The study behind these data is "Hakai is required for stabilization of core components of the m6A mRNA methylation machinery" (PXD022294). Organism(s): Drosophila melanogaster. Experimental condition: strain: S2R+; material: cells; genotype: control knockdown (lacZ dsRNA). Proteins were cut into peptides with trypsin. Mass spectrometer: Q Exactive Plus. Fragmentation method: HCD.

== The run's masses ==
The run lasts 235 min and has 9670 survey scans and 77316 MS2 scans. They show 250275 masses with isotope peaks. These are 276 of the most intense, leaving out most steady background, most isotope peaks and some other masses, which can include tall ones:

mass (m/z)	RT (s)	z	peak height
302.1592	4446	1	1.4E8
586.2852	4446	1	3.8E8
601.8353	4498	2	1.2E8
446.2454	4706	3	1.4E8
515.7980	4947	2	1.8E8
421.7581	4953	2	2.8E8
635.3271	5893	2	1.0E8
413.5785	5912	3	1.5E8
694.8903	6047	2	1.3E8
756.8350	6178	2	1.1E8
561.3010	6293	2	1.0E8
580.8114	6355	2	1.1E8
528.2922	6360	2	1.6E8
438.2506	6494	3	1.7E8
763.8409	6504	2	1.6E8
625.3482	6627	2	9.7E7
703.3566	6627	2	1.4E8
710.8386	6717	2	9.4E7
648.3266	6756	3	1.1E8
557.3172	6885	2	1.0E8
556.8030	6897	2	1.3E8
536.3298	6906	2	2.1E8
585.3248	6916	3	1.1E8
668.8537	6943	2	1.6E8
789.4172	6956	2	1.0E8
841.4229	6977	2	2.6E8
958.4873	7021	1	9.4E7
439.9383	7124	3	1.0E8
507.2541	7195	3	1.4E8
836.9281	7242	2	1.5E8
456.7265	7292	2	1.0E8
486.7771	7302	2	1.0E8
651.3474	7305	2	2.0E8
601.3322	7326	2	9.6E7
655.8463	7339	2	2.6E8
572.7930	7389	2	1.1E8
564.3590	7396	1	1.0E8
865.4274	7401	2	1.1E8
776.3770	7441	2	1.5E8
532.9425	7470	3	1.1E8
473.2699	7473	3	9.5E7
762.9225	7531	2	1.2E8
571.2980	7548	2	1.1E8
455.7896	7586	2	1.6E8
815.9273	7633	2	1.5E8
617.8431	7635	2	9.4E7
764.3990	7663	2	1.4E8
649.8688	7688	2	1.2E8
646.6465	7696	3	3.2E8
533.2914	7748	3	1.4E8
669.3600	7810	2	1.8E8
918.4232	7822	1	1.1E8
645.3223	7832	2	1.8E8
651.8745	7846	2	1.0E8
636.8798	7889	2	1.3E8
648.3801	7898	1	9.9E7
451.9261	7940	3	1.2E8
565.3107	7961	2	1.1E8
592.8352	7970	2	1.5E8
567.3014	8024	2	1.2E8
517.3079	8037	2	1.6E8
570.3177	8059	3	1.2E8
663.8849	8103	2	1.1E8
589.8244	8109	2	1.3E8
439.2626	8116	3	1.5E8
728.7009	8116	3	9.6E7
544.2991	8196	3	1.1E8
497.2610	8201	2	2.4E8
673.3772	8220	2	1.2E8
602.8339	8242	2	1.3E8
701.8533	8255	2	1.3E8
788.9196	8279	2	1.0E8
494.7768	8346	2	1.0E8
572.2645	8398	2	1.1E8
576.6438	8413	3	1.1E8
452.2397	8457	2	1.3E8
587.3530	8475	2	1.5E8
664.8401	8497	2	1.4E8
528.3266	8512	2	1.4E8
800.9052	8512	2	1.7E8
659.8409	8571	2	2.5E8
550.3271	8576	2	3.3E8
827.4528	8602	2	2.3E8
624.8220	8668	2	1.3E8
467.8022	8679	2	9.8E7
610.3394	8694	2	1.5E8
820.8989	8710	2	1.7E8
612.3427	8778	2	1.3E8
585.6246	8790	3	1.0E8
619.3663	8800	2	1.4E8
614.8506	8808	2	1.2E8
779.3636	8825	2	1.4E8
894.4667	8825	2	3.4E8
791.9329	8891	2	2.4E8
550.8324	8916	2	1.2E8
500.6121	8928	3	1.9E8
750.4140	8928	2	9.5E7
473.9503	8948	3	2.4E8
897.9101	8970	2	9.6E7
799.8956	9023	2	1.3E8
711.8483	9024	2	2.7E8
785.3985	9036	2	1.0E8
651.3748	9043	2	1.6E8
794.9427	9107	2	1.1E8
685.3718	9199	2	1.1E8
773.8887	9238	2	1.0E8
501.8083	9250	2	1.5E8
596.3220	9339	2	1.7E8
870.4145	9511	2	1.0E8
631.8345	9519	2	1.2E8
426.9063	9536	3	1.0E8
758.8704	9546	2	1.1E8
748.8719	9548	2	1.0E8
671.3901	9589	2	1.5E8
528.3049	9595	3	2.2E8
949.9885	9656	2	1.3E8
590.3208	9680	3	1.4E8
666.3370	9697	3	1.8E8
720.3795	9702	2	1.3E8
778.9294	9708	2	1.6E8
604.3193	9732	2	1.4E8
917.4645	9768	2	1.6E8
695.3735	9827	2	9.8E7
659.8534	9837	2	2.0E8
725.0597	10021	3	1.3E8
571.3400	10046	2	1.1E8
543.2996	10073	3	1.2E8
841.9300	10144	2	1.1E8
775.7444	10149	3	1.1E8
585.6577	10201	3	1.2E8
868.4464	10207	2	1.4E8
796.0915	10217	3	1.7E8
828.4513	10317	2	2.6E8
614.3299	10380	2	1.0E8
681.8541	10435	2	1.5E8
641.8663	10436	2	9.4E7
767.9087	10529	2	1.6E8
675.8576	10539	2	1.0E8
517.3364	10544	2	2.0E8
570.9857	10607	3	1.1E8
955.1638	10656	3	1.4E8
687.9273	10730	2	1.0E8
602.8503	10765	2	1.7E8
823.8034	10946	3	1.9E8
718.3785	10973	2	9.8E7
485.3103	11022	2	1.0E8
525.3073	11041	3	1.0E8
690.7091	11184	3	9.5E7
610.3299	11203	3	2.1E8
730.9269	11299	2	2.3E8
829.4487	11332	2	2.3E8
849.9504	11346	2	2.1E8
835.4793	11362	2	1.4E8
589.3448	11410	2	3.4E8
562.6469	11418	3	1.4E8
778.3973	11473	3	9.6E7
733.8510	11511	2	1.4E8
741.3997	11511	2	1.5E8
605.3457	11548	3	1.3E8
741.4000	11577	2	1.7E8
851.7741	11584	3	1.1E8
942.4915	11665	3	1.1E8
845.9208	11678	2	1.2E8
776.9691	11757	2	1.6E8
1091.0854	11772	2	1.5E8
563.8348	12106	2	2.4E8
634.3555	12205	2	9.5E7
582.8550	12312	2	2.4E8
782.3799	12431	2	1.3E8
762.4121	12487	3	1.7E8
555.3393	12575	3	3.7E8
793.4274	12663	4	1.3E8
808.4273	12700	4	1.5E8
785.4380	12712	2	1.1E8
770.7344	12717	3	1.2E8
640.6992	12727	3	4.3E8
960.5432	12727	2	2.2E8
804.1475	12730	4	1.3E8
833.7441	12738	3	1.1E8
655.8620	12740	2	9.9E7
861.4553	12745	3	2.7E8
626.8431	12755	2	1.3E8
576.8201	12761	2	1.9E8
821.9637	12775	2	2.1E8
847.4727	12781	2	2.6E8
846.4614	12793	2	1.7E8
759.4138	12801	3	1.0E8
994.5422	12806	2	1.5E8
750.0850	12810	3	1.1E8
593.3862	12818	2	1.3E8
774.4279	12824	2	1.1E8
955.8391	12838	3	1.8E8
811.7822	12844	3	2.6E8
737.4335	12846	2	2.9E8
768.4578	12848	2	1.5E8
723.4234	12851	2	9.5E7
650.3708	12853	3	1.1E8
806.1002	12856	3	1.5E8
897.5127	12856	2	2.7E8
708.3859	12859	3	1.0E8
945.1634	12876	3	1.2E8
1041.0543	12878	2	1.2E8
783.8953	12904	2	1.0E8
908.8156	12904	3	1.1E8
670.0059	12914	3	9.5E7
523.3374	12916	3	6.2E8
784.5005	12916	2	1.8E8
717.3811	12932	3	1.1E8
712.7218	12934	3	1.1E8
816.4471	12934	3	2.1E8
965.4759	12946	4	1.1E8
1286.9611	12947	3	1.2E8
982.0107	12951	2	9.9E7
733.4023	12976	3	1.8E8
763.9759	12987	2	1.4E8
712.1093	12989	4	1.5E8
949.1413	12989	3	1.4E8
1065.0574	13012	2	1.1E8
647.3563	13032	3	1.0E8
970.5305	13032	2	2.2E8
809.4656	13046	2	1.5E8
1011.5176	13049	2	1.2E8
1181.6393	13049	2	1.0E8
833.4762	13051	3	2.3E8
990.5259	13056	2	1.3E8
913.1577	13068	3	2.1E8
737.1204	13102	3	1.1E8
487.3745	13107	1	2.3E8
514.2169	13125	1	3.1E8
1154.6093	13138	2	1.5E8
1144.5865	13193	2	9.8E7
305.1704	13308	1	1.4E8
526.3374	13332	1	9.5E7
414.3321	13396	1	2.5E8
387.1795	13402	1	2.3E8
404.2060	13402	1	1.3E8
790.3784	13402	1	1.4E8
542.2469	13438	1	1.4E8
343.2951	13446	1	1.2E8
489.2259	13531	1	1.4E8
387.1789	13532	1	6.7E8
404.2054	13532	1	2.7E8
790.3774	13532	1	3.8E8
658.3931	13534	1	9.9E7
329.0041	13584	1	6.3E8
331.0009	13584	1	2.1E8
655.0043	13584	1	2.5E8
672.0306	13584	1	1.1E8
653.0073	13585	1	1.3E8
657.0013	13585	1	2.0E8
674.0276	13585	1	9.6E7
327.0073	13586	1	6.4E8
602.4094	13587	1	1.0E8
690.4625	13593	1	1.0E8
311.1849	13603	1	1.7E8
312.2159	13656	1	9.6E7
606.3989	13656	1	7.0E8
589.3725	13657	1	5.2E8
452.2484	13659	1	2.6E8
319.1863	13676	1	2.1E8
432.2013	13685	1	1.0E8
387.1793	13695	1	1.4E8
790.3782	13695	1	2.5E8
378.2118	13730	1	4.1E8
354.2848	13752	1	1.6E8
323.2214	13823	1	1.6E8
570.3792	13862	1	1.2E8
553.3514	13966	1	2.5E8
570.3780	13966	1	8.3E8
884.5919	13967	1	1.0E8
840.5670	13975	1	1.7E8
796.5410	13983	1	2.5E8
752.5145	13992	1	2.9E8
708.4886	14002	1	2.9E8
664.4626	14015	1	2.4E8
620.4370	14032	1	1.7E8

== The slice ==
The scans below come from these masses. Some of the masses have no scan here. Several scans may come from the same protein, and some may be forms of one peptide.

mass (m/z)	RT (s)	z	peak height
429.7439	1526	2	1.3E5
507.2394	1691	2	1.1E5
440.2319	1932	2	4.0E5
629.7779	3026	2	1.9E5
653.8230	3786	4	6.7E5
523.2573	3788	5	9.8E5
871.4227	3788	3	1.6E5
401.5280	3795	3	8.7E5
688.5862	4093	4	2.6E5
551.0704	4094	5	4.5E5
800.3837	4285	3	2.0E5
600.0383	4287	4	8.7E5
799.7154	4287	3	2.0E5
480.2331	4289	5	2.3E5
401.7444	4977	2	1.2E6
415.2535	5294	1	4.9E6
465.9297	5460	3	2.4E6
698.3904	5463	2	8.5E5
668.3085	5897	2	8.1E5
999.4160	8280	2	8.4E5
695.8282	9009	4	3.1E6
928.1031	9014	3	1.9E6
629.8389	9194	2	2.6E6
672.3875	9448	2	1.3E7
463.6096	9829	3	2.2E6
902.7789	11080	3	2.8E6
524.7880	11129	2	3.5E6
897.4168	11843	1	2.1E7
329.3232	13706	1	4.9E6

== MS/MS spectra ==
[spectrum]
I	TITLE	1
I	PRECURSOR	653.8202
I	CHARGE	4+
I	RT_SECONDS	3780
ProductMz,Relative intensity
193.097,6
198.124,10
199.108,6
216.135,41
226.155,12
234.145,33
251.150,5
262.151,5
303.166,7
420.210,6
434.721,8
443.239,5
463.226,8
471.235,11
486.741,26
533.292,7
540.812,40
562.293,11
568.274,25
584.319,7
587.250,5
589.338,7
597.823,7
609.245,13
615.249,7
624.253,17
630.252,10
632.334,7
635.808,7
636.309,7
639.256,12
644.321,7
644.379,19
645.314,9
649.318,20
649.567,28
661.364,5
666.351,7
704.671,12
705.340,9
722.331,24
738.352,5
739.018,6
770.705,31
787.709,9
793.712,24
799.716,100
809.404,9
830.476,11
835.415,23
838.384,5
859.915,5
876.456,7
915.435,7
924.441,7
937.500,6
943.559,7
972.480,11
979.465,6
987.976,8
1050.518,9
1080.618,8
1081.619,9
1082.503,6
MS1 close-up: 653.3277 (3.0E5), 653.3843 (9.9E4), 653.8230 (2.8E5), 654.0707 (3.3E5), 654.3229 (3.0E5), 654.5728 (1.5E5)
Peptide: SKSPTHQQEEEHTGVKFEIGESK, 0.99
Fragment matches: b2-H2O+ at 198.124, b2-NH3+ at 199.108, b2+ at 216.135, y2+ at 234.145, b3+ at 303.166, y4+ at 420.210, y5+ at 533.292, y11++ at 597.823, y6-H2O+ at 644.321, y6-NH3+ at 645.314, precursor-H2O++++ at 649.318, precursor-NH3++++ at 649.567, y12++ at 666.351, y18+++ at 704.671, y19+++ at 738.352, y20+++ at 770.705, b21+++ at 793.712, y21+++ at 799.716, y7+ at 809.404, b15++ at 838.384, y15++ at 859.915, y16-NH3++ at 915.435, y8+ at 937.500, y17-NH3++ at 979.465, y17++ at 987.976

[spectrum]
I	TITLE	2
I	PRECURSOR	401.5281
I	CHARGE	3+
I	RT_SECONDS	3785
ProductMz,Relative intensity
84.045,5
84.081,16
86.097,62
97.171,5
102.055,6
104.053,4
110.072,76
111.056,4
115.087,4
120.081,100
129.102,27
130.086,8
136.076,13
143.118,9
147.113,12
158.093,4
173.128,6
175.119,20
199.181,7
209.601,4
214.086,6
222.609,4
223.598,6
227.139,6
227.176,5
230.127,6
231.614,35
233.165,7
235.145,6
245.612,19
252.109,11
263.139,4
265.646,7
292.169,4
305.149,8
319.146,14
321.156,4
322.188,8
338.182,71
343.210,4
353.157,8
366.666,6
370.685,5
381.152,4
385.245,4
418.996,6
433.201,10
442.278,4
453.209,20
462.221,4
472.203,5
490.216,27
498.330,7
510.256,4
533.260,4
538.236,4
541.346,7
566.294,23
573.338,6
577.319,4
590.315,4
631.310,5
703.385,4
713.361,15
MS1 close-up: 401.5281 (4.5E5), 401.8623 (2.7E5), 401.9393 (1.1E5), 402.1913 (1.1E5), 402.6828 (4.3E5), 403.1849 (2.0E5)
Peptide: HNTHFLDYR, 0.99
Fragment matches: imm. L/I at 86.097, imm. H at 110.072, imm. F at 120.081, imm. Y at 136.076, y1-NH3+ at 158.093, y1+ at 175.119, b4++ at 245.612, b2+ at 252.109, b5++ at 319.146, y2-NH3+ at 321.156, y2+ at 338.182, b3+ at 353.157, b7++ at 433.201, y3+ at 453.209, a4+ at 462.221, b4-H2O+ at 472.203, b4+ at 490.216, y8++ at 533.260, y4+ at 566.294, y5+ at 713.361

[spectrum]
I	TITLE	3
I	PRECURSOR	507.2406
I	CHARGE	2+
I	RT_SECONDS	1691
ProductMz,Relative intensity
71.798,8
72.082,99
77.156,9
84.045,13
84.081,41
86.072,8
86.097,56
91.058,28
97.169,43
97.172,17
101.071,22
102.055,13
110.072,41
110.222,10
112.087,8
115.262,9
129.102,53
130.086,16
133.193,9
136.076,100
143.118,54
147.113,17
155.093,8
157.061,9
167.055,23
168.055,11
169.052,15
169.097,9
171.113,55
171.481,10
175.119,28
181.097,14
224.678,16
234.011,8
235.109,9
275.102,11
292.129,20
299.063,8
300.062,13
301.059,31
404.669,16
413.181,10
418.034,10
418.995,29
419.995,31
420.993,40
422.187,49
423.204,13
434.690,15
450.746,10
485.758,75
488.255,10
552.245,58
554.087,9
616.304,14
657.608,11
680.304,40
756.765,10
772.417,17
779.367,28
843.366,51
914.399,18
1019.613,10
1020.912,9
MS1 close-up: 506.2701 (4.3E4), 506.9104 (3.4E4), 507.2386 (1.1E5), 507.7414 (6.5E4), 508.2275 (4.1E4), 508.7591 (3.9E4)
Peptide: VAYQEM[Oxidation]TR, 0.99
Fragment matches: imm. V at 72.082, imm. E-H2O at 84.045, imm. Q at 101.071, imm. E at 102.055, imm. R-NH3 at 112.087, imm. Y at 136.076, a2+ at 143.118, b2+ at 171.113, y1+ at 175.119, y6-H2O++ at 413.181, y6++ at 422.187, y3+ at 423.204, y4+ at 552.245, y5-CH4SO+ at 616.304, y5+ at 680.304, y6-CH4SO+ at 779.367, y6+ at 843.366, y7+ at 914.399

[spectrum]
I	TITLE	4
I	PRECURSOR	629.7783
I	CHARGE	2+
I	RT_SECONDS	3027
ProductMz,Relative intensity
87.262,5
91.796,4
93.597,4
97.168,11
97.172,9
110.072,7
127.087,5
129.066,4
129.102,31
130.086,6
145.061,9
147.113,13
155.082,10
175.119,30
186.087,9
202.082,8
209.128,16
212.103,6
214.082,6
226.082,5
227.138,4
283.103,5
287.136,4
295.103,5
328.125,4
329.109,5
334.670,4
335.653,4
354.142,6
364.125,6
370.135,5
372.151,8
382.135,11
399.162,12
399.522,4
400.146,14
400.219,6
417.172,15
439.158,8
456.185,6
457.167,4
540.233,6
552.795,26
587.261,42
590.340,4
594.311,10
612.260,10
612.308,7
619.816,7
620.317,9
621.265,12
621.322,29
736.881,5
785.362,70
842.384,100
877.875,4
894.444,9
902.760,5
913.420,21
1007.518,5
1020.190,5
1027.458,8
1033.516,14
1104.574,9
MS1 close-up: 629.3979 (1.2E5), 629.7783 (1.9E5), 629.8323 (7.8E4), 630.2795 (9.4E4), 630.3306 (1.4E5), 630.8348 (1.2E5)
Peptide: GSSNAGPTPSC[Nethylmaleimide]R, 0.99
Fragment matches: GP-CO internal at 127.087, AG internal at 129.066, b2+ at 145.061, GP internal at 155.082, y1+ at 175.119, NA internal at 186.087, SN internal at 202.082, b3-H2O+ at 214.082, b4-H2O+ at 328.125, b4-NH3+ at 329.109, b5-H2O+ at 399.162, b5-NH3+ at 400.146, b5+ at 417.172, b6-H2O+ at 456.185, b6-NH3+ at 457.167, y4+ at 587.261, precursor-NH3++ at 621.265, y6+ at 785.362, y7+ at 842.384, y8+ at 913.420, y9+ at 1027.458

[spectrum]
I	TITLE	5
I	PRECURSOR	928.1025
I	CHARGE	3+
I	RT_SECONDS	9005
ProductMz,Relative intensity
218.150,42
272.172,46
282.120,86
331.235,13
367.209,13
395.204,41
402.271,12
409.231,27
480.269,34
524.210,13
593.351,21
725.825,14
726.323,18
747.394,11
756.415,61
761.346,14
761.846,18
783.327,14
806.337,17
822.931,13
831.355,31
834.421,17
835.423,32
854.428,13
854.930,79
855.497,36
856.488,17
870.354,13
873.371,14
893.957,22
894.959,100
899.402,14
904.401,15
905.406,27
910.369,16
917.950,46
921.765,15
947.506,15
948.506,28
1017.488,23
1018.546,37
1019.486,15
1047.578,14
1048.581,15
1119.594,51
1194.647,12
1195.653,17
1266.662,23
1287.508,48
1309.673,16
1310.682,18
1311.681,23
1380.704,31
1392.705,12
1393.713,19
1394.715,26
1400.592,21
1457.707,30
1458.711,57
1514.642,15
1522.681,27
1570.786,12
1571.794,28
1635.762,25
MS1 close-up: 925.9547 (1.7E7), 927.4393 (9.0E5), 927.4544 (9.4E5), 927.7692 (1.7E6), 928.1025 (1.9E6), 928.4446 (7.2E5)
Peptide: HGVDDGTTSSSGGELNFTYVYIAHPR picked at isotope +2, 0.99
Fragment matches: y2+ at 272.172, y3+ at 409.231, y4+ at 480.269, b5+ at 524.210, y5+ at 593.351, y12++ at 747.394, y6+ at 756.415, b8+ at 783.327, b17++ at 831.355, b9+ at 870.354, b18-NH3++ at 873.371, precursor-NH3+++ at 921.765, y8+ at 1018.546, y9+ at 1119.594, y10+ at 1266.662, b14+ at 1287.508, y11+ at 1380.704, b15+ at 1400.592, b16+ at 1514.642

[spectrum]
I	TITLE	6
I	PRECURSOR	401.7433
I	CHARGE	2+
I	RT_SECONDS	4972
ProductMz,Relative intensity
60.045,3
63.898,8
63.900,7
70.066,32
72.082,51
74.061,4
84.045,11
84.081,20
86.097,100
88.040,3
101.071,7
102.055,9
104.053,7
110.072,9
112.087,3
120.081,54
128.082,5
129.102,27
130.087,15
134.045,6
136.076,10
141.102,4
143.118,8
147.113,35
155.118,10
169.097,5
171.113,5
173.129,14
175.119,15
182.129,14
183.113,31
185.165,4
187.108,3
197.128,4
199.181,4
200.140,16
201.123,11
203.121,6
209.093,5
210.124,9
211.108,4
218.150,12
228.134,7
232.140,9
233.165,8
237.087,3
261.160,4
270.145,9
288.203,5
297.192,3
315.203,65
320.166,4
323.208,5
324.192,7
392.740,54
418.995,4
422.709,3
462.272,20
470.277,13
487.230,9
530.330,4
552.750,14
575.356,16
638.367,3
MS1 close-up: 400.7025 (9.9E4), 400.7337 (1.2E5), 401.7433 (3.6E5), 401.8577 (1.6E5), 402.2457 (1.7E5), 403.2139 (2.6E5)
Peptide: QVLFPAK, 0.99
Fragment matches: imm. P at 70.066, imm. V at 72.082, imm. Q-NH3 at 84.045, imm. K-NH3 at 84.081, imm. L/I at 86.097, a1+ at 101.071, imm. F at 120.081, y1-H2O+ at 129.102, y1-NH3+ at 130.087, PA-CO internal at 141.102, y1+ at 147.113, PA internal at 169.097, a2+ at 200.140, y2-NH3+ at 201.123, b2-H2O+ at 210.124, b2-NH3+ at 211.108, y2+ at 218.150, b2+ at 228.134, LF-CO internal at 233.165, LF internal at 261.160, y3-H2O+ at 297.192, y3+ at 315.203, b3-H2O+ at 323.208, b3-NH3+ at 324.192, precursor-H2O++ at 392.740, y4+ at 462.272, b4-H2O+ at 470.277, y5+ at 575.356, b6-H2O+ at 638.367

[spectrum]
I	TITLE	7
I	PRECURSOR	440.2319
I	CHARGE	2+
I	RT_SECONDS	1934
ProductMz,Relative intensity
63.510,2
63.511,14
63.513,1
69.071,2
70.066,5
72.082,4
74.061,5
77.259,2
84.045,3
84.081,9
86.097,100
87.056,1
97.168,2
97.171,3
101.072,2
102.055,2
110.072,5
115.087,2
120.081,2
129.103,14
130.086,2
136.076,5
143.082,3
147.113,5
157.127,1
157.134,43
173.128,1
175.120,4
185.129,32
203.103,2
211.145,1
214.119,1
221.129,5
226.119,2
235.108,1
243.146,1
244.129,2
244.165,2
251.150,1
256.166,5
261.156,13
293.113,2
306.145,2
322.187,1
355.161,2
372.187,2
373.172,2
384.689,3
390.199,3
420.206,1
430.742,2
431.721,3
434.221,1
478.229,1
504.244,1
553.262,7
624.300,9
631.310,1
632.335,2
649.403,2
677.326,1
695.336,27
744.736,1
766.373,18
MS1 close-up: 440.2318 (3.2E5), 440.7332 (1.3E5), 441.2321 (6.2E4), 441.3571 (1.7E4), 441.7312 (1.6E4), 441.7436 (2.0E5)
Peptide: IAAAYENK, 0.99
Fragment matches: imm. E-H2O at 84.045, imm. K-NH3 at 84.081, imm. L/I at 86.097, imm. N at 87.056, imm. E at 102.055, AA-CO internal at 115.087, y1-H2O+ at 129.103, y1-NH3+ at 130.086, imm. Y at 136.076, AA internal at 143.082, y1+ at 147.113, a2+ at 157.134, b2+ at 185.129, AAA internal at 214.119, AY internal at 235.108, y2-H2O+ at 243.146, y2-NH3+ at 244.129, b3+ at 256.166, y2+ at 261.156, YE internal at 293.113, AAY internal at 306.145, y3-H2O+ at 372.187, y3-NH3+ at 373.172, y3+ at 390.199, precursor-NH3++ at 431.721, y4+ at 553.262, y5+ at 624.300, y6-H2O+ at 677.326, y6+ at 695.336, y7+ at 766.373

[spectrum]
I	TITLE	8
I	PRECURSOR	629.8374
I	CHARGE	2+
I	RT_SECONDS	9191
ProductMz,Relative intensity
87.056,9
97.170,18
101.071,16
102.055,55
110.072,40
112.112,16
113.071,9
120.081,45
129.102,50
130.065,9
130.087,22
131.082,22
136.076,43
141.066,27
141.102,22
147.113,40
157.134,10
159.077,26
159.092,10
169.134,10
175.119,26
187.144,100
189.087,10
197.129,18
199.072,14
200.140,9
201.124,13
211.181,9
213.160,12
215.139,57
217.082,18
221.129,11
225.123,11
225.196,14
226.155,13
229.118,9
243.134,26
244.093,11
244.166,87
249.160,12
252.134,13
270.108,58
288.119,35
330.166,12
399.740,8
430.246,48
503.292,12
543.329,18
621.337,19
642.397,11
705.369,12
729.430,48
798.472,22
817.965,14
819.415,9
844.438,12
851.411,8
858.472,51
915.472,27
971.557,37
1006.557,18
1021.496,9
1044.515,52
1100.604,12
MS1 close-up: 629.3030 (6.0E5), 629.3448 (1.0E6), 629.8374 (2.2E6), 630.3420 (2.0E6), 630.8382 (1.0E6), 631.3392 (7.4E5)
Peptide: ASELESVIWPK, 0.99
Fragment matches: imm. E at 102.055, y1-H2O+ at 129.102, y1-NH3+ at 130.087, a2+ at 131.082, b2-H2O+ at 141.066, y1+ at 147.113, b2+ at 159.077, imm. W at 159.092, y2-H2O+ at 226.155, y2+ at 244.166, b3-H2O+ at 270.108, b3+ at 288.119, SEL internal at 330.166, y3+ at 430.246, y4+ at 543.329, y5+ at 642.397, y6+ at 729.430, y7+ at 858.472, y8+ at 971.557, y9+ at 1100.604

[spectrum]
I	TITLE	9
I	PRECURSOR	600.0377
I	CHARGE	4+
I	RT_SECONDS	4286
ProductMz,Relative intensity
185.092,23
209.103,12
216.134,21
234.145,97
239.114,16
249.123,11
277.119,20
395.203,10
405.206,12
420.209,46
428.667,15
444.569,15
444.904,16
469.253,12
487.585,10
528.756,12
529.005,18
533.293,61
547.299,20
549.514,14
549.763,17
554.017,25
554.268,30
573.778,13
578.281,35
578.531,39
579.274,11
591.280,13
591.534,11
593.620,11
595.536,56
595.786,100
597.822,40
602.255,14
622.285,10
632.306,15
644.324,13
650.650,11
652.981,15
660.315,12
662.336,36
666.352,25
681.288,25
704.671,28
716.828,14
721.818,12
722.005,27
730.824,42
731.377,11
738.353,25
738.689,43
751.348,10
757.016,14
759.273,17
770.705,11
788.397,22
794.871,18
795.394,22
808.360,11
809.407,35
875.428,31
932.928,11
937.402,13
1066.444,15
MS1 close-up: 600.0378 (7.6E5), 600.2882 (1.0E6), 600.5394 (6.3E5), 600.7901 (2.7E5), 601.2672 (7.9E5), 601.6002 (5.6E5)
Against scan 1, the neutral mass is about 215.13 Da lighter. The peaks in common include that scan's y4+, y5+, y7+, y11++, y12++, y18+++, y19+++ and y20+++. Moved by the same mass, divided by the ion's charge: that scan's b15++ to 730.824 (b13++ here), b21+++ to 722.005 (b19+++ here).
Peptide: SPTHQQEEEHTGVKFEIGESK, 0.99
Fragment matches: b2+ at 185.092, y2-H2O+ at 216.134, y2+ at 234.145, TH internal at 239.114, FE-CO internal at 249.123, FE internal at 277.119, HTGV internal at 395.203, y7++ at 405.206, y4+ at 420.209, y12+++ at 444.569, y12+++ iso1 at 444.904, y8++ at 469.253, y13+++ at 487.585, y18++++ at 528.756, y18++++ iso1 at 529.005, y5+ at 533.293, y10++ at 547.299, y19++++ at 554.017, y19++++ iso1 at 554.268, y20++++ at 578.281, y20++++ iso1 at 578.531, b15+++ at 579.274, precursor-H2O++++ at 595.536, precursor-NH3++++ at 595.786, y11++ at 597.822, b10++ at 602.255, b16+++ at 622.285, y6-H2O+ at 644.324, y6+ at 662.336, y12++ at 666.352, b12++ at 681.288, y18+++ at 704.671, b13-H2O++ at 721.818, b19+++ at 722.005, b13++ at 730.824, y19+++ at 738.353, y19+++ iso1 at 738.689, y20+++ at 770.705, b14++ at 794.871, y14++ at 795.394, b7+ at 808.360, y7+ at 809.407, b16++ at 932.928, b8+ at 937.402, b9+ at 1066.444

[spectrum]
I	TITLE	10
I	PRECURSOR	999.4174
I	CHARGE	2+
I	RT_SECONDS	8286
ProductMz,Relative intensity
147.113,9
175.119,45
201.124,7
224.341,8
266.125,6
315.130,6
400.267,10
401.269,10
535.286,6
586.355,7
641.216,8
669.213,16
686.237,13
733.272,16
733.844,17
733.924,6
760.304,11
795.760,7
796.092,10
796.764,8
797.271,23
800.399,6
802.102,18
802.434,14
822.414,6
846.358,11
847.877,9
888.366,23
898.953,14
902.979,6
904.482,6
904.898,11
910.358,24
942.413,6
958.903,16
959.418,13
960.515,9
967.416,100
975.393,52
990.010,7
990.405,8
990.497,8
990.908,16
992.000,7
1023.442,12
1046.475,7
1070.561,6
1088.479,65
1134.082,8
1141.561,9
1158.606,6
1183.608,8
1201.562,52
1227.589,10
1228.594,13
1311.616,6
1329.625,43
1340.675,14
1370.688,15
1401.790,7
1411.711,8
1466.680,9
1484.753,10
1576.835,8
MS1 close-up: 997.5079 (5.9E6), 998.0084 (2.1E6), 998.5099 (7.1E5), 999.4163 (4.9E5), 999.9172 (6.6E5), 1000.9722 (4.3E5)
Peptide: [Acetyl]-M[Oxidation]NC[Nethylmaleimide]HQILSGAC[Nethylmaleimide]NAGDR, 0.99
Fragment matches: y1+ at 175.119, LS internal at 201.124, HQ internal at 266.125, a4+ at 641.216, b4+ at 669.213, b5-CH4SO+ at 733.272, y13++ at 733.844, y6+ at 760.304, b5+ at 797.271, b6-CH4SO+ at 846.358, y14++ at 847.877, y8+ at 888.366, y15++ at 904.898, b6+ at 910.358, precursor-CH4SO++ at 967.416, y9+ at 975.393, precursor-H2O++ at 990.405, precursor-NH3++ at 990.908, b7+ at 1023.442, b8-CH4SO+ at 1046.475, y10+ at 1088.479, y11+ at 1201.562, y12-H2O+ at 1311.616, y12+ at 1329.625, y13+ at 1466.680

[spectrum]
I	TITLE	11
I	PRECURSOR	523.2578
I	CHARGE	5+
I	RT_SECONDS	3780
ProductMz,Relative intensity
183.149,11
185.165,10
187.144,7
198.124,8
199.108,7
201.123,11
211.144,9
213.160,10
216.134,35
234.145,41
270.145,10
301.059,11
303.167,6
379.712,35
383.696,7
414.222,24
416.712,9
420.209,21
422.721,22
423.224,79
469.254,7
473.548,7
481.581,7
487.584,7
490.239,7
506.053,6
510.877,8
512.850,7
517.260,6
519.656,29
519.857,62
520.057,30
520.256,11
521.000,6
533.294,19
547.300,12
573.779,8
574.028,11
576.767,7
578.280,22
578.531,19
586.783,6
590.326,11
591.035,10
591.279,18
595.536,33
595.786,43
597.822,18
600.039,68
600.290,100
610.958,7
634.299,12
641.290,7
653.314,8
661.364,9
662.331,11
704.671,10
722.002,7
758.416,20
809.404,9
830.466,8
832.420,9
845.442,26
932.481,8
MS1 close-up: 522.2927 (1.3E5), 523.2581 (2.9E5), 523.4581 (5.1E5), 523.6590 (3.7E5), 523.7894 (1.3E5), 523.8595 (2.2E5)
The same neutral mass as scan 1, at another charge and at about the same time. Shared peaks include that scan's b2+, b3+, y2+, y4+, y5+, y7+, y11++ and y18+++.
Peptide: SKSPTHQQEEEHTGVKFEIGESK, 0.99
Fragment matches: b2-H2O+ at 198.124, b2-NH3+ at 199.108, b2+ at 216.134, y2+ at 234.145, b3+ at 303.167, b7++ at 383.696, y4+ at 420.209, y8++ at 469.254, b12+++ at 473.548, y13+++ at 487.584, precursor-H2O^5 at 519.656, precursor-NH3^5 at 519.857, precursor-NH3^5 iso1 at 520.057, precursor-NH3^5 iso2 at 520.256, y5+ at 533.294, y10++ at 547.300, b10++ at 576.767, y11++ at 597.822, b11++ at 641.290, y6+ at 662.331, y18+++ at 704.671, y7+ at 809.404

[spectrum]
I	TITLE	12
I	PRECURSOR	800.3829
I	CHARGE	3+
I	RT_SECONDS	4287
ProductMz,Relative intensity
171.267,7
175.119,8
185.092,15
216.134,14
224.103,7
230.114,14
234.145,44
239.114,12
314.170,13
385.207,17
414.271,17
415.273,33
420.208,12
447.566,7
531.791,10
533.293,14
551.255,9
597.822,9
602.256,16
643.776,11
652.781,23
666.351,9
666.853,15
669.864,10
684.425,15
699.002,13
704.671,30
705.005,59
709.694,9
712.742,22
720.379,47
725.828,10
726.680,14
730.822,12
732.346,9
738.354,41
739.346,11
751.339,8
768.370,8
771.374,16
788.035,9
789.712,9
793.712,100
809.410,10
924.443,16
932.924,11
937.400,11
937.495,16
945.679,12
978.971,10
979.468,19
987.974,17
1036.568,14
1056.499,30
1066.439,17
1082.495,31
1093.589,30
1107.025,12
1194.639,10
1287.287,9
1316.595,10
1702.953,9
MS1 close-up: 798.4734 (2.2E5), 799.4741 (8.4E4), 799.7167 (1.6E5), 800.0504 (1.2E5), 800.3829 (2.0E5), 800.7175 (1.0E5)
Peptide: SPTHQQEEEHTGVKFEIGESK picked at isotope +2, 0.99
Fragment matches: b2+ at 185.092, y2-H2O+ at 216.134, y2+ at 234.145, TH internal at 239.114, y4+ at 420.208, y5+ at 533.293, b5+ at 551.255, y11++ at 597.822, b10++ at 602.256, b11-H2O++ at 643.776, b11++ at 652.781, y12++ at 666.351, y12++ iso1 at 666.853, y18+++ at 704.671, y18+++ iso1 at 705.005, b13++ at 730.822, y19+++ at 738.354, precursor-H2O+++ at 793.712, y7+ at 809.410, b16++ at 932.924, b8+ at 937.400, y8+ at 937.495, y17-H2O++ at 978.971, y17-NH3++ at 979.468, y17++ at 987.974, y9+ at 1036.568, y18++ at 1056.499, b9+ at 1066.439, b19++ at 1082.495, y10+ at 1093.589, y19++ at 1107.025, y11+ at 1194.639

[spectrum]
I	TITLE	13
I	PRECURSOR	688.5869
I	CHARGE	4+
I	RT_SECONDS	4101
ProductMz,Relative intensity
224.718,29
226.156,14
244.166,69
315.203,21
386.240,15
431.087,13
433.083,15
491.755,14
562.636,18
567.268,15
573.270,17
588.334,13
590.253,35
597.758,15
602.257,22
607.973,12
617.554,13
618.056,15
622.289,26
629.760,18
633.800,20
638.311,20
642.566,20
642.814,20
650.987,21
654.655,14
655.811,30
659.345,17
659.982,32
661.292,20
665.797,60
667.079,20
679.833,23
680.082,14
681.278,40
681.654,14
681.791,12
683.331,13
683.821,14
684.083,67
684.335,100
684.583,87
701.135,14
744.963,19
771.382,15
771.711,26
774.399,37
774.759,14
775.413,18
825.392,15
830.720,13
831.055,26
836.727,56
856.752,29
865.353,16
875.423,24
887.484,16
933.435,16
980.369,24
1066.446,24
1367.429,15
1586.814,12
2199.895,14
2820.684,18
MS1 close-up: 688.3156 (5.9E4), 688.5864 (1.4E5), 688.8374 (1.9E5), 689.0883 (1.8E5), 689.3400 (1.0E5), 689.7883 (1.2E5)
Relative to scan 9, the neutral mass is about 354.20 Da heavier. The peaks in common include that scan's b9+, b10++ and b16+++. Moved by the same mass, divided by the ion's charge: scan 9's y2+ to 588.334 (y5+ here), y4+ to 774.399 (y7+ here), y5+ to 887.484 (y8+ here), y12+++ to 562.636 (y15+++ here), y19++++ to 642.566 (y22++++ here).
Peptide: SPTHQQEEEHTGVKFEIGESKEPK, 0.90
Fragment matches: y2-H2O+ at 226.156, y2+ at 244.166, TGVK internal at 386.240, y15+++ at 562.636, y5+ at 588.334, b10++ at 602.257, b16+++ at 622.289, y22++++ at 642.566, y22++++ iso1 at 642.814, b17+++ at 659.982, precursor-H2O++++ at 684.083, precursor-NH3++++ at 684.335, precursor-NH3++++ iso1 at 684.583, y7+ at 774.399, b22+++ at 836.727, y8+ at 887.484, b9+ at 1066.446

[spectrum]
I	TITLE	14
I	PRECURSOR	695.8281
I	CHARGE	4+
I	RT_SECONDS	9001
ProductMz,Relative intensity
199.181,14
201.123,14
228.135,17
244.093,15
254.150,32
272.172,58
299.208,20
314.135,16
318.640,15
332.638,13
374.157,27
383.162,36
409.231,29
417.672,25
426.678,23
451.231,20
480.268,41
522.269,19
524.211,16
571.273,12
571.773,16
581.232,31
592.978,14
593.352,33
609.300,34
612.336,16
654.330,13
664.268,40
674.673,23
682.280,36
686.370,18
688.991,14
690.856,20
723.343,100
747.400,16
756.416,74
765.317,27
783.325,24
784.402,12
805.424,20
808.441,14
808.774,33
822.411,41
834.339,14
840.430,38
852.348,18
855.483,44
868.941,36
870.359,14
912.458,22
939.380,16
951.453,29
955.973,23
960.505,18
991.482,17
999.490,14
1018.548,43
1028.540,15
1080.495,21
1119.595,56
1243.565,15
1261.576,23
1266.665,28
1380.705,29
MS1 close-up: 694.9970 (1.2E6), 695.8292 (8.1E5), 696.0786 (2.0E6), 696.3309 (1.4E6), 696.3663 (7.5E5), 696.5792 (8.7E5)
Peptide: HGVDDGTTSSSGGELNFTYVYIAHPR, 0.99
Fragment matches: LN internal at 228.135, GGE internal at 244.093, y2+ at 272.172, b7-H2O++ at 332.638, b8-H2O++ at 383.162, y3+ at 409.231, b9-H2O++ at 426.678, y4+ at 480.268, b5+ at 524.211, b6+ at 581.232, y5+ at 593.352, b7-H2O+ at 664.268, b7+ at 682.280, y11++ at 690.856, y12++ at 747.400, y6+ at 756.416, b8-H2O+ at 765.317, b8+ at 783.325, y14++ at 840.430, b9-H2O+ at 852.348, y7+ at 855.483, y15++ at 868.941, b9+ at 870.359, y16++ at 912.458, b10-H2O+ at 939.380, y17++ at 955.973, y18++ at 999.490, y8+ at 1018.548, y9+ at 1119.595, y10+ at 1266.665, y11+ at 1380.705

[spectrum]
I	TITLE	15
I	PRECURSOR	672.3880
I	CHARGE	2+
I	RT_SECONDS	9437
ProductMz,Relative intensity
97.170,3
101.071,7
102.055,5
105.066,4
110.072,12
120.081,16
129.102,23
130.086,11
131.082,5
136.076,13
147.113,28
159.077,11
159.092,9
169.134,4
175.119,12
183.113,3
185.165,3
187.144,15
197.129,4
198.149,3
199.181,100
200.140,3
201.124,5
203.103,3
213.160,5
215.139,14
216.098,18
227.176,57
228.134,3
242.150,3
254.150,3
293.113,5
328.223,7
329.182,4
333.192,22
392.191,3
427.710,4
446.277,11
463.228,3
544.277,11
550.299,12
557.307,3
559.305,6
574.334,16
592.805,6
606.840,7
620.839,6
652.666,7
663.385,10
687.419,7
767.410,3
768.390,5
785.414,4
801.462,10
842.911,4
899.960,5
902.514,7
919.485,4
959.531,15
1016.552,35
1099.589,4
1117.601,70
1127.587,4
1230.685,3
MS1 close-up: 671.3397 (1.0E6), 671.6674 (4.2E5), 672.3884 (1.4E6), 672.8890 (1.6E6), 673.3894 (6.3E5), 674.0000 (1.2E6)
Peptide: LLTGGTNIQLWK, 0.99
Fragment matches: imm. Q at 101.071, y1-H2O+ at 129.102, y1-NH3+ at 130.086, TG-CO internal at 131.082, y1+ at 147.113, TG internal at 159.077, imm. W at 159.092, LT-CO internal at 187.144, LT-H2O internal at 197.129, a2+ at 199.181, NI-CO internal at 200.140, LT internal at 215.139, TN internal at 216.098, b2+ at 227.176, NI internal at 228.134, IQ internal at 242.150, b3+ at 328.223, TNI internal at 329.182, y2+ at 333.192, y3+ at 446.277, y10-H2O++ at 550.299, y4-NH3+ at 557.307, y10++ at 559.305, y4+ at 574.334, y11-H2O++ at 606.840, precursor-H2O++ at 663.385, y5+ at 687.419, y6+ at 801.462, y7+ at 902.514, y8+ at 959.531, y9+ at 1016.552, y10-H2O+ at 1099.589, y10+ at 1117.601, y11+ at 1230.685

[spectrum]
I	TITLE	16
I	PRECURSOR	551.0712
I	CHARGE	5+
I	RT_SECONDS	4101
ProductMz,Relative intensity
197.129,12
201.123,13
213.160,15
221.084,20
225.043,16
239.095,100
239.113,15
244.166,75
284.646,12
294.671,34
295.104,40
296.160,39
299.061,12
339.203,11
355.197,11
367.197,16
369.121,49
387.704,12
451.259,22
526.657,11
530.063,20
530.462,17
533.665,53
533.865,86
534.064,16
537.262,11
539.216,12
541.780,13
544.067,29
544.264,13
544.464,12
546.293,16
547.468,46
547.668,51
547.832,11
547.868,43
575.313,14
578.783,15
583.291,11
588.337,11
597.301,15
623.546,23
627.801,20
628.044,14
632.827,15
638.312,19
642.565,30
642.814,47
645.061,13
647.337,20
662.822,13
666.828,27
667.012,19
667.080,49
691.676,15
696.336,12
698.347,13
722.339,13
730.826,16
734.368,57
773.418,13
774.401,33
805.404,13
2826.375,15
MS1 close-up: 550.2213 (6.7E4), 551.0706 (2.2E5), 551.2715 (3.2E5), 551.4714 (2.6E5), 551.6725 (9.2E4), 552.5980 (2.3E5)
The same neutral mass as scan 13, at another charge and at about the same time. Shared peaks include that scan's y2+, y5+ and y7+.
Peptide: SPTHQQEEEHTGVKFEIGESKEPK, 0.90
Fragment matches: y2+ at 244.166, y5++ at 294.671, y3-H2O+ at 355.197, y7++ at 387.704, y23^5 at 533.665, y23^5 iso1 at 533.865, y23^5 iso2 at 534.064, precursor-H2O^5 at 547.468, precursor-NH3^5 at 547.668, precursor-NH3^5 iso1 at 547.868, y5+ at 588.337, y18+++ at 691.676, b13++ at 730.826, y19+++ at 734.368, y7+ at 774.401

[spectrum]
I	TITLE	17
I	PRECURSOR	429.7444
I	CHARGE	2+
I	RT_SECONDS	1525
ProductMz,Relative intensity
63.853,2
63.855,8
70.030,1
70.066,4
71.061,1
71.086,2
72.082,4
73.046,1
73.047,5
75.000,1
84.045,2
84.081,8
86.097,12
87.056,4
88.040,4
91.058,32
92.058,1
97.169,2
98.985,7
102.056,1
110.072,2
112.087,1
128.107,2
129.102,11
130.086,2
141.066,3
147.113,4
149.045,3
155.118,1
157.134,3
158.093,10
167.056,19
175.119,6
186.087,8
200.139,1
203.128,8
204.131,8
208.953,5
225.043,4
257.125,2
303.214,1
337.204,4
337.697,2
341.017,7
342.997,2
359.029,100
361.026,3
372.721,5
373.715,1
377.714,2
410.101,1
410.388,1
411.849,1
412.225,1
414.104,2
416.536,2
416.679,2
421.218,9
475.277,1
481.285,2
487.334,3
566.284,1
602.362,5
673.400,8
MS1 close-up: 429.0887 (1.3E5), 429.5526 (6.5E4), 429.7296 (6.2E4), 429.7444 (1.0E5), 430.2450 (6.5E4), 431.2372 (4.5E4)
Peptide: NAADALKR, 0.99
Fragment matches: imm. K-NH3 at 84.081, imm. L/I at 86.097, a1+ at 87.056, imm. D at 88.040, imm. R-NH3 at 112.087, a2+ at 158.093, y1+ at 175.119, b2+ at 186.087, b3+ at 257.125, y2+ at 303.214, y6++ at 337.204, y7++ at 372.721, y4+ at 487.334, y5+ at 602.362, y6+ at 673.400

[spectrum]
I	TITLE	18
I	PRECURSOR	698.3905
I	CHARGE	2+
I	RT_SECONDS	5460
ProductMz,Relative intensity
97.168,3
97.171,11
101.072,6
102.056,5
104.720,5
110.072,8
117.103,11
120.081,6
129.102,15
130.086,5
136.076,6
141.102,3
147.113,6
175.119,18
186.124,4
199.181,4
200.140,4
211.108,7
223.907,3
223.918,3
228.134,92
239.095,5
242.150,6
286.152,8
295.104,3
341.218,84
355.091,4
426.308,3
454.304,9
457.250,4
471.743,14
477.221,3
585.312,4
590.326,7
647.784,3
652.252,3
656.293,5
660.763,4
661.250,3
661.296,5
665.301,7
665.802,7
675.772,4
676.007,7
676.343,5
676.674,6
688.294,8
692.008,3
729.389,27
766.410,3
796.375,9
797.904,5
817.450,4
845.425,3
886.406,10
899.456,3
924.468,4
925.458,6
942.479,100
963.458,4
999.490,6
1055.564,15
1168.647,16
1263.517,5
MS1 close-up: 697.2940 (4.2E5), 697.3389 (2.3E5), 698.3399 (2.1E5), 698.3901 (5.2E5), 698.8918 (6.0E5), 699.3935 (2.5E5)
Peptide: VQIIPGANHGYVK, 0.90
Fragment matches: imm. Q at 101.072, imm. H at 110.072, y1-H2O+ at 129.102, y1-NH3+ at 130.086, imm. Y at 136.076, y1+ at 147.113, a2+ at 200.140, b2-NH3+ at 211.108, b2+ at 228.134, QI internal at 242.150, b3+ at 341.218, a4+ at 426.308, b4+ at 454.304, b9-NH3++ at 457.250, y9++ at 471.743, PGANH internal at 477.221, y8+ at 845.425, y9-NH3+ at 925.458, y9+ at 942.479, y10+ at 1055.564, y11+ at 1168.647
Probably co-isolated: EYRPDGPALQSM[Oxidation]PSEQIR, 3+, precursor 697.34. Ions: y1+ at 175.119, b5+ at 661.296, y6+ at 729.389, b8+ at 886.406, y8+ at 963.458, b9+ at 999.490

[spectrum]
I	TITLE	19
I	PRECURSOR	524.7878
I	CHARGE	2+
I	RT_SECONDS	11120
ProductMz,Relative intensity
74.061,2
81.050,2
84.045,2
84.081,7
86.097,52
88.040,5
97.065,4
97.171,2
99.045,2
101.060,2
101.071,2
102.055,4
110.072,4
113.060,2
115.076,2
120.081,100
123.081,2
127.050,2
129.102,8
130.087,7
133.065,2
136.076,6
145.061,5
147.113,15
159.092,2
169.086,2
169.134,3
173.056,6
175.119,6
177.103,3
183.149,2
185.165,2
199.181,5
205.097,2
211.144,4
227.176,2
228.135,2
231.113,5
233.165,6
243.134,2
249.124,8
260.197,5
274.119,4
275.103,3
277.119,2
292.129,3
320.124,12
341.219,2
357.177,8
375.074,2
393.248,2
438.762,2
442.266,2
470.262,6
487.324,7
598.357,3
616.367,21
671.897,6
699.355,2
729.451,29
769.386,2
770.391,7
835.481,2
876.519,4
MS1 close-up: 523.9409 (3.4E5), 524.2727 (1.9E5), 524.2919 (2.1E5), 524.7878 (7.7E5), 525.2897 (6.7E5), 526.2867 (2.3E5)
Peptide: DGFLENLIK, 0.99
Fragment matches: imm. E-H2O at 84.045, imm. K-NH3 at 84.081, imm. L/I at 86.097, a1+ at 88.040, imm. E at 102.055, imm. F at 120.081, y1-H2O+ at 129.102, y1-NH3+ at 130.087, a2+ at 145.061, y1+ at 147.113, b2+ at 173.056, GF-CO internal at 177.103, LI-CO internal at 199.181, GF internal at 205.097, LI internal at 227.176, NL internal at 228.135, LE internal at 243.134, y2+ at 260.197, a3+ at 292.129, b3+ at 320.124, NLI internal at 341.219, LEN internal at 357.177, y7++ at 438.762, LENL internal at 470.262, y4+ at 487.324, y5-H2O+ at 598.357, y5+ at 616.367, y6+ at 729.451, y7+ at 876.519

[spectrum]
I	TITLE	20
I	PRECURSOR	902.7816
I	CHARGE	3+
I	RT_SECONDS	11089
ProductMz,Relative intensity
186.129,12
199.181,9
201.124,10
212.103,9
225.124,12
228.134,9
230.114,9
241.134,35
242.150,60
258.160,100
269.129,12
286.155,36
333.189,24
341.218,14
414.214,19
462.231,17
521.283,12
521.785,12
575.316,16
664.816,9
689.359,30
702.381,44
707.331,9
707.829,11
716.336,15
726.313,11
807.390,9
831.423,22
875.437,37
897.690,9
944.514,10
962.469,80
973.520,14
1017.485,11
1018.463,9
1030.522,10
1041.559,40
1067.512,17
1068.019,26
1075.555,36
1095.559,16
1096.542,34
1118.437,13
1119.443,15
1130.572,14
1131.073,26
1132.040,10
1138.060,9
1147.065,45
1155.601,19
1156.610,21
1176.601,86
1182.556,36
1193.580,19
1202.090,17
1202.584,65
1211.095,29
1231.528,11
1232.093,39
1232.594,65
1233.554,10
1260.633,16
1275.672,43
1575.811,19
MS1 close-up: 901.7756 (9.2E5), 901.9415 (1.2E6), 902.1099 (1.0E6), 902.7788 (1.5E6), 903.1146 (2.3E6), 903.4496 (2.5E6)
Peptide: WVQTGSFTSHSNVVTLSWNLEGTR, 0.99
Fragment matches: VT internal at 201.124, QT-H2O internal at 212.103, VQ internal at 228.134, QT internal at 230.114, a2+ at 258.160, b2+ at 286.155, y3+ at 333.189, b3+ at 414.214, y4+ at 462.231, y5+ at 575.316, y6+ at 689.359, b13-H2O++ at 707.331, b13-NH3++ at 707.829, b13++ at 716.336, b15-H2O++ at 807.390, y7+ at 875.437, y8+ at 962.469, y9+ at 1075.555, y20++ at 1096.542, y21-H2O++ at 1138.060, y21++ at 1147.065, y10+ at 1176.601, y22-H2O++ at 1202.090, y22-NH3++ at 1202.584, y22++ at 1211.095, y23++ at 1260.633, y11+ at 1275.672, y14+ at 1575.811

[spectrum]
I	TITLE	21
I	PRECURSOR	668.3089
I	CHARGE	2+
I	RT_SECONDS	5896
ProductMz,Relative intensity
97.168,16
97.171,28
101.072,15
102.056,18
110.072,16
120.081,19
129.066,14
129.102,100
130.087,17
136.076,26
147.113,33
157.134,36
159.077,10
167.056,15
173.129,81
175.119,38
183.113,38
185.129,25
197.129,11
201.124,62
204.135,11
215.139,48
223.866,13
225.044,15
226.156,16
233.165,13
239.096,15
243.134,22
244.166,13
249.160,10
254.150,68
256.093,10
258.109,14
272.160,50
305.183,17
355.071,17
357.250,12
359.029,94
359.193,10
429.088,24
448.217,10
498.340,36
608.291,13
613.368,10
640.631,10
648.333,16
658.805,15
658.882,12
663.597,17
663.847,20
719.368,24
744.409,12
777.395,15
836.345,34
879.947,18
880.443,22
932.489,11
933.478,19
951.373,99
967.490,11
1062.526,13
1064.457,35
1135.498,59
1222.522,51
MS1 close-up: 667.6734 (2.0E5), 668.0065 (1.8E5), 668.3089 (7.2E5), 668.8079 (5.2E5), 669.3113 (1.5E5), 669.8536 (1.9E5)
Peptide: ISALDC[Nethylmaleimide]STDTGK, 0.99
Fragment matches: y1-H2O+ at 129.102, y1-NH3+ at 130.087, y1+ at 147.113, AL-CO internal at 157.134, SA internal at 159.077, a2+ at 173.129, b2-H2O+ at 183.113, AL internal at 185.129, b2+ at 201.124, y2+ at 204.135, a3+ at 244.166, b3-H2O+ at 254.150, b3+ at 272.160, y3+ at 305.183, y6+ at 608.291, y7+ at 836.345, y8+ at 951.373, y9+ at 1064.457, y10+ at 1135.498, y11+ at 1222.522

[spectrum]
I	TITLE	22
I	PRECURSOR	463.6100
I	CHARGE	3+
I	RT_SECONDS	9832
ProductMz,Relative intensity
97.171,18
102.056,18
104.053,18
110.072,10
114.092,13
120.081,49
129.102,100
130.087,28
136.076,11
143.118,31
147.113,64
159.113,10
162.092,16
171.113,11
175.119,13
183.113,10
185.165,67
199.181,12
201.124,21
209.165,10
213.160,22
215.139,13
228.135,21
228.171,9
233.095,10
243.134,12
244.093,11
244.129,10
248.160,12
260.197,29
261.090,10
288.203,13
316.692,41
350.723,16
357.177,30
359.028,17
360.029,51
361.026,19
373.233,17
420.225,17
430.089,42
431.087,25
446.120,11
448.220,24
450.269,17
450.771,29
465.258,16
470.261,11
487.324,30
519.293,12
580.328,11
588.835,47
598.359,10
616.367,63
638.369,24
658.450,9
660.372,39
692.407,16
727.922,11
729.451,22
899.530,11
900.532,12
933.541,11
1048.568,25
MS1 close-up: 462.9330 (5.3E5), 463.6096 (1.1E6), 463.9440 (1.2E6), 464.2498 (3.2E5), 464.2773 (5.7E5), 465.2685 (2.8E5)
Against scan 19, this peptide measures about 340.25 Da heavier. Shared peaks include scan 19's y1+, y2+, y4+, y5+ and y6+. Shifted by that mass: scan 19's b3+ to 660.372 (b6+ here).
Peptide: LVKDGFLENLIK, 0.99
Fragment matches: imm. E at 102.056, imm. F at 120.081, y1-H2O+ at 129.102, y1-NH3+ at 130.087, y1+ at 147.113, a2+ at 185.165, b2+ at 213.160, y2+ at 260.197, LEN internal at 357.177, KDGF internal at 448.220, LENL internal at 470.261, y4+ at 487.324, y10-NH3++ at 580.328, y10++ at 588.835, y5-H2O+ at 598.359, y5+ at 616.367, y11++ at 638.369, b6+ at 660.372, y6+ at 729.451, y8+ at 933.541, y9+ at 1048.568

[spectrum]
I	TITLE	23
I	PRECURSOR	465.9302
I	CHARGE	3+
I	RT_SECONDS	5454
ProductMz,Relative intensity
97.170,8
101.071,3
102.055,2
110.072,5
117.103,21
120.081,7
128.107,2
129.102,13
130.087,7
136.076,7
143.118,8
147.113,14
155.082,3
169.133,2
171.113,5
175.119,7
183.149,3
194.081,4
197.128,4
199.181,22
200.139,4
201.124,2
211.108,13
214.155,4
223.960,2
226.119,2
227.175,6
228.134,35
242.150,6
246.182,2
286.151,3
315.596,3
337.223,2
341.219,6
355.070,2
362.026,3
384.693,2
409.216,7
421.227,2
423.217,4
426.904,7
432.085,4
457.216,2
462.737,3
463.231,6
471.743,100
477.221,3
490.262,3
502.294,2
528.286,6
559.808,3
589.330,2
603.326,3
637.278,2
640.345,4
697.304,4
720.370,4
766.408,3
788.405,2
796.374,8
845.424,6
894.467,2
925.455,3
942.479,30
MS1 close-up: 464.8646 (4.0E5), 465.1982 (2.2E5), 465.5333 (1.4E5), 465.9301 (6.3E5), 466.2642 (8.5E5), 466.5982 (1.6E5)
Same neutral mass as scan 18, in a different charge state and at about the same time. Recurring here: scan 18's b2+, b3+, y1+, y8+, y9+ and y9++.
Peptide: VQIIPGANHGYVK, 0.99
Fragment matches: imm. Q at 101.071, imm. H at 110.072, y1-H2O+ at 129.102, y1-NH3+ at 130.087, imm. Y at 136.076, y1+ at 147.113, PG internal at 155.082, II-CO internal at 199.181, a2+ at 200.139, b2-NH3+ at 211.108, QI-CO internal at 214.155, PGA internal at 226.119, II internal at 227.175, b2+ at 228.134, QI internal at 242.150, y2+ at 246.182, b3+ at 341.219, y8++ at 423.217, HGYV internal at 457.216, y9-NH3++ at 463.231, y9++ at 471.743, PGANH internal at 477.221, y10++ at 528.286, y5+ at 603.326, y12-NH3++ at 640.345, y7+ at 788.405, y8+ at 845.424, y9-NH3+ at 925.455, y9+ at 942.479

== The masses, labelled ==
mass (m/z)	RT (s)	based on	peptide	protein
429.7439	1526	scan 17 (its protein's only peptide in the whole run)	NAADALKR	shrb (rests on one peptide)
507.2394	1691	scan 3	VAYQEM[Oxidation]TR	Dci
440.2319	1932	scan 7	IAAAYENK	Rbcn-3A
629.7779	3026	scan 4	GSSNAGPTPSC[Nethylmaleimide]R	Rbcn-3A
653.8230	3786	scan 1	SKSPTHQQEEEHTGVKFEIGESK	Rbcn-3A
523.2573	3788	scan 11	SKSPTHQQEEEHTGVKFEIGESK	Rbcn-3A
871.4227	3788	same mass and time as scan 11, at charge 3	SKSPTHQQEEEHTGVKFEIGESK	Rbcn-3A
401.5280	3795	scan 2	HNTHFLDYR	Rbcn-3A
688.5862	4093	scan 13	SPTHQQEEEHTGVKFEIGESKEPK	Rbcn-3A
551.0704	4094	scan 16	SPTHQQEEEHTGVKFEIGESKEPK	Rbcn-3A
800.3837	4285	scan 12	SPTHQQEEEHTGVKFEIGESK picked at isotope +2	Rbcn-3A
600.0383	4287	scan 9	SPTHQQEEEHTGVKFEIGESK	Rbcn-3A
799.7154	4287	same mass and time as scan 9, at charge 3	SPTHQQEEEHTGVKFEIGESK	Rbcn-3A
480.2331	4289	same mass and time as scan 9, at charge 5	SPTHQQEEEHTGVKFEIGESK	Rbcn-3A
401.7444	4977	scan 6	QVLFPAK	Rbcn-3A
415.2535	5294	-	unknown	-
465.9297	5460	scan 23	VQIIPGANHGYVK	Rbcn-3A
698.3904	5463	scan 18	VQIIPGANHGYVK	Rbcn-3A
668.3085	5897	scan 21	ISALDC[Nethylmaleimide]STDTGK	Rbcn-3A
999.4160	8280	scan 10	[Acetyl]-M[Oxidation]NC[Nethylmaleimide]HQILSGAC[Nethylmaleimide]NAGDR	Rbcn-3A
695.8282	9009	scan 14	HGVDDGTTSSSGGELNFTYVYIAHPR	Rbcn-3A
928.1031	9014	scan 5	HGVDDGTTSSSGGELNFTYVYIAHPR picked at isotope +2	Rbcn-3A
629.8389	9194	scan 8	ASELESVIWPK	Dci
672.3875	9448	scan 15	LLTGGTNIQLWK	Rbcn-3A
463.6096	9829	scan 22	LVKDGFLENLIK	Dci
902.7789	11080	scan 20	WVQTGSFTSHSNVVTLSWNLEGTR	Rbcn-3A
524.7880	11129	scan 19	DGFLENLIK	Dci
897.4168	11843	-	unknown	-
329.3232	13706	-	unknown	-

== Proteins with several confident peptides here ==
- Scans 1, 2, 4, 5, 6, 7, 9, 10, 11, 12, 13, 14, 15, 16, 18, 20, 21 and 23: 13 peptides of Rabconnectin-3A (Rbcn-3A, Q9W425). These scans cover residues 1-16, 47-79, 94-164 and 219-263 of its 3426 residues.
- Scans 3, 8, 19 and 22: 4 peptides of GH11143p (Dci, Q8MR61). These scans cover residues 37-44, 192-202 and 220-231 of its 265 residues.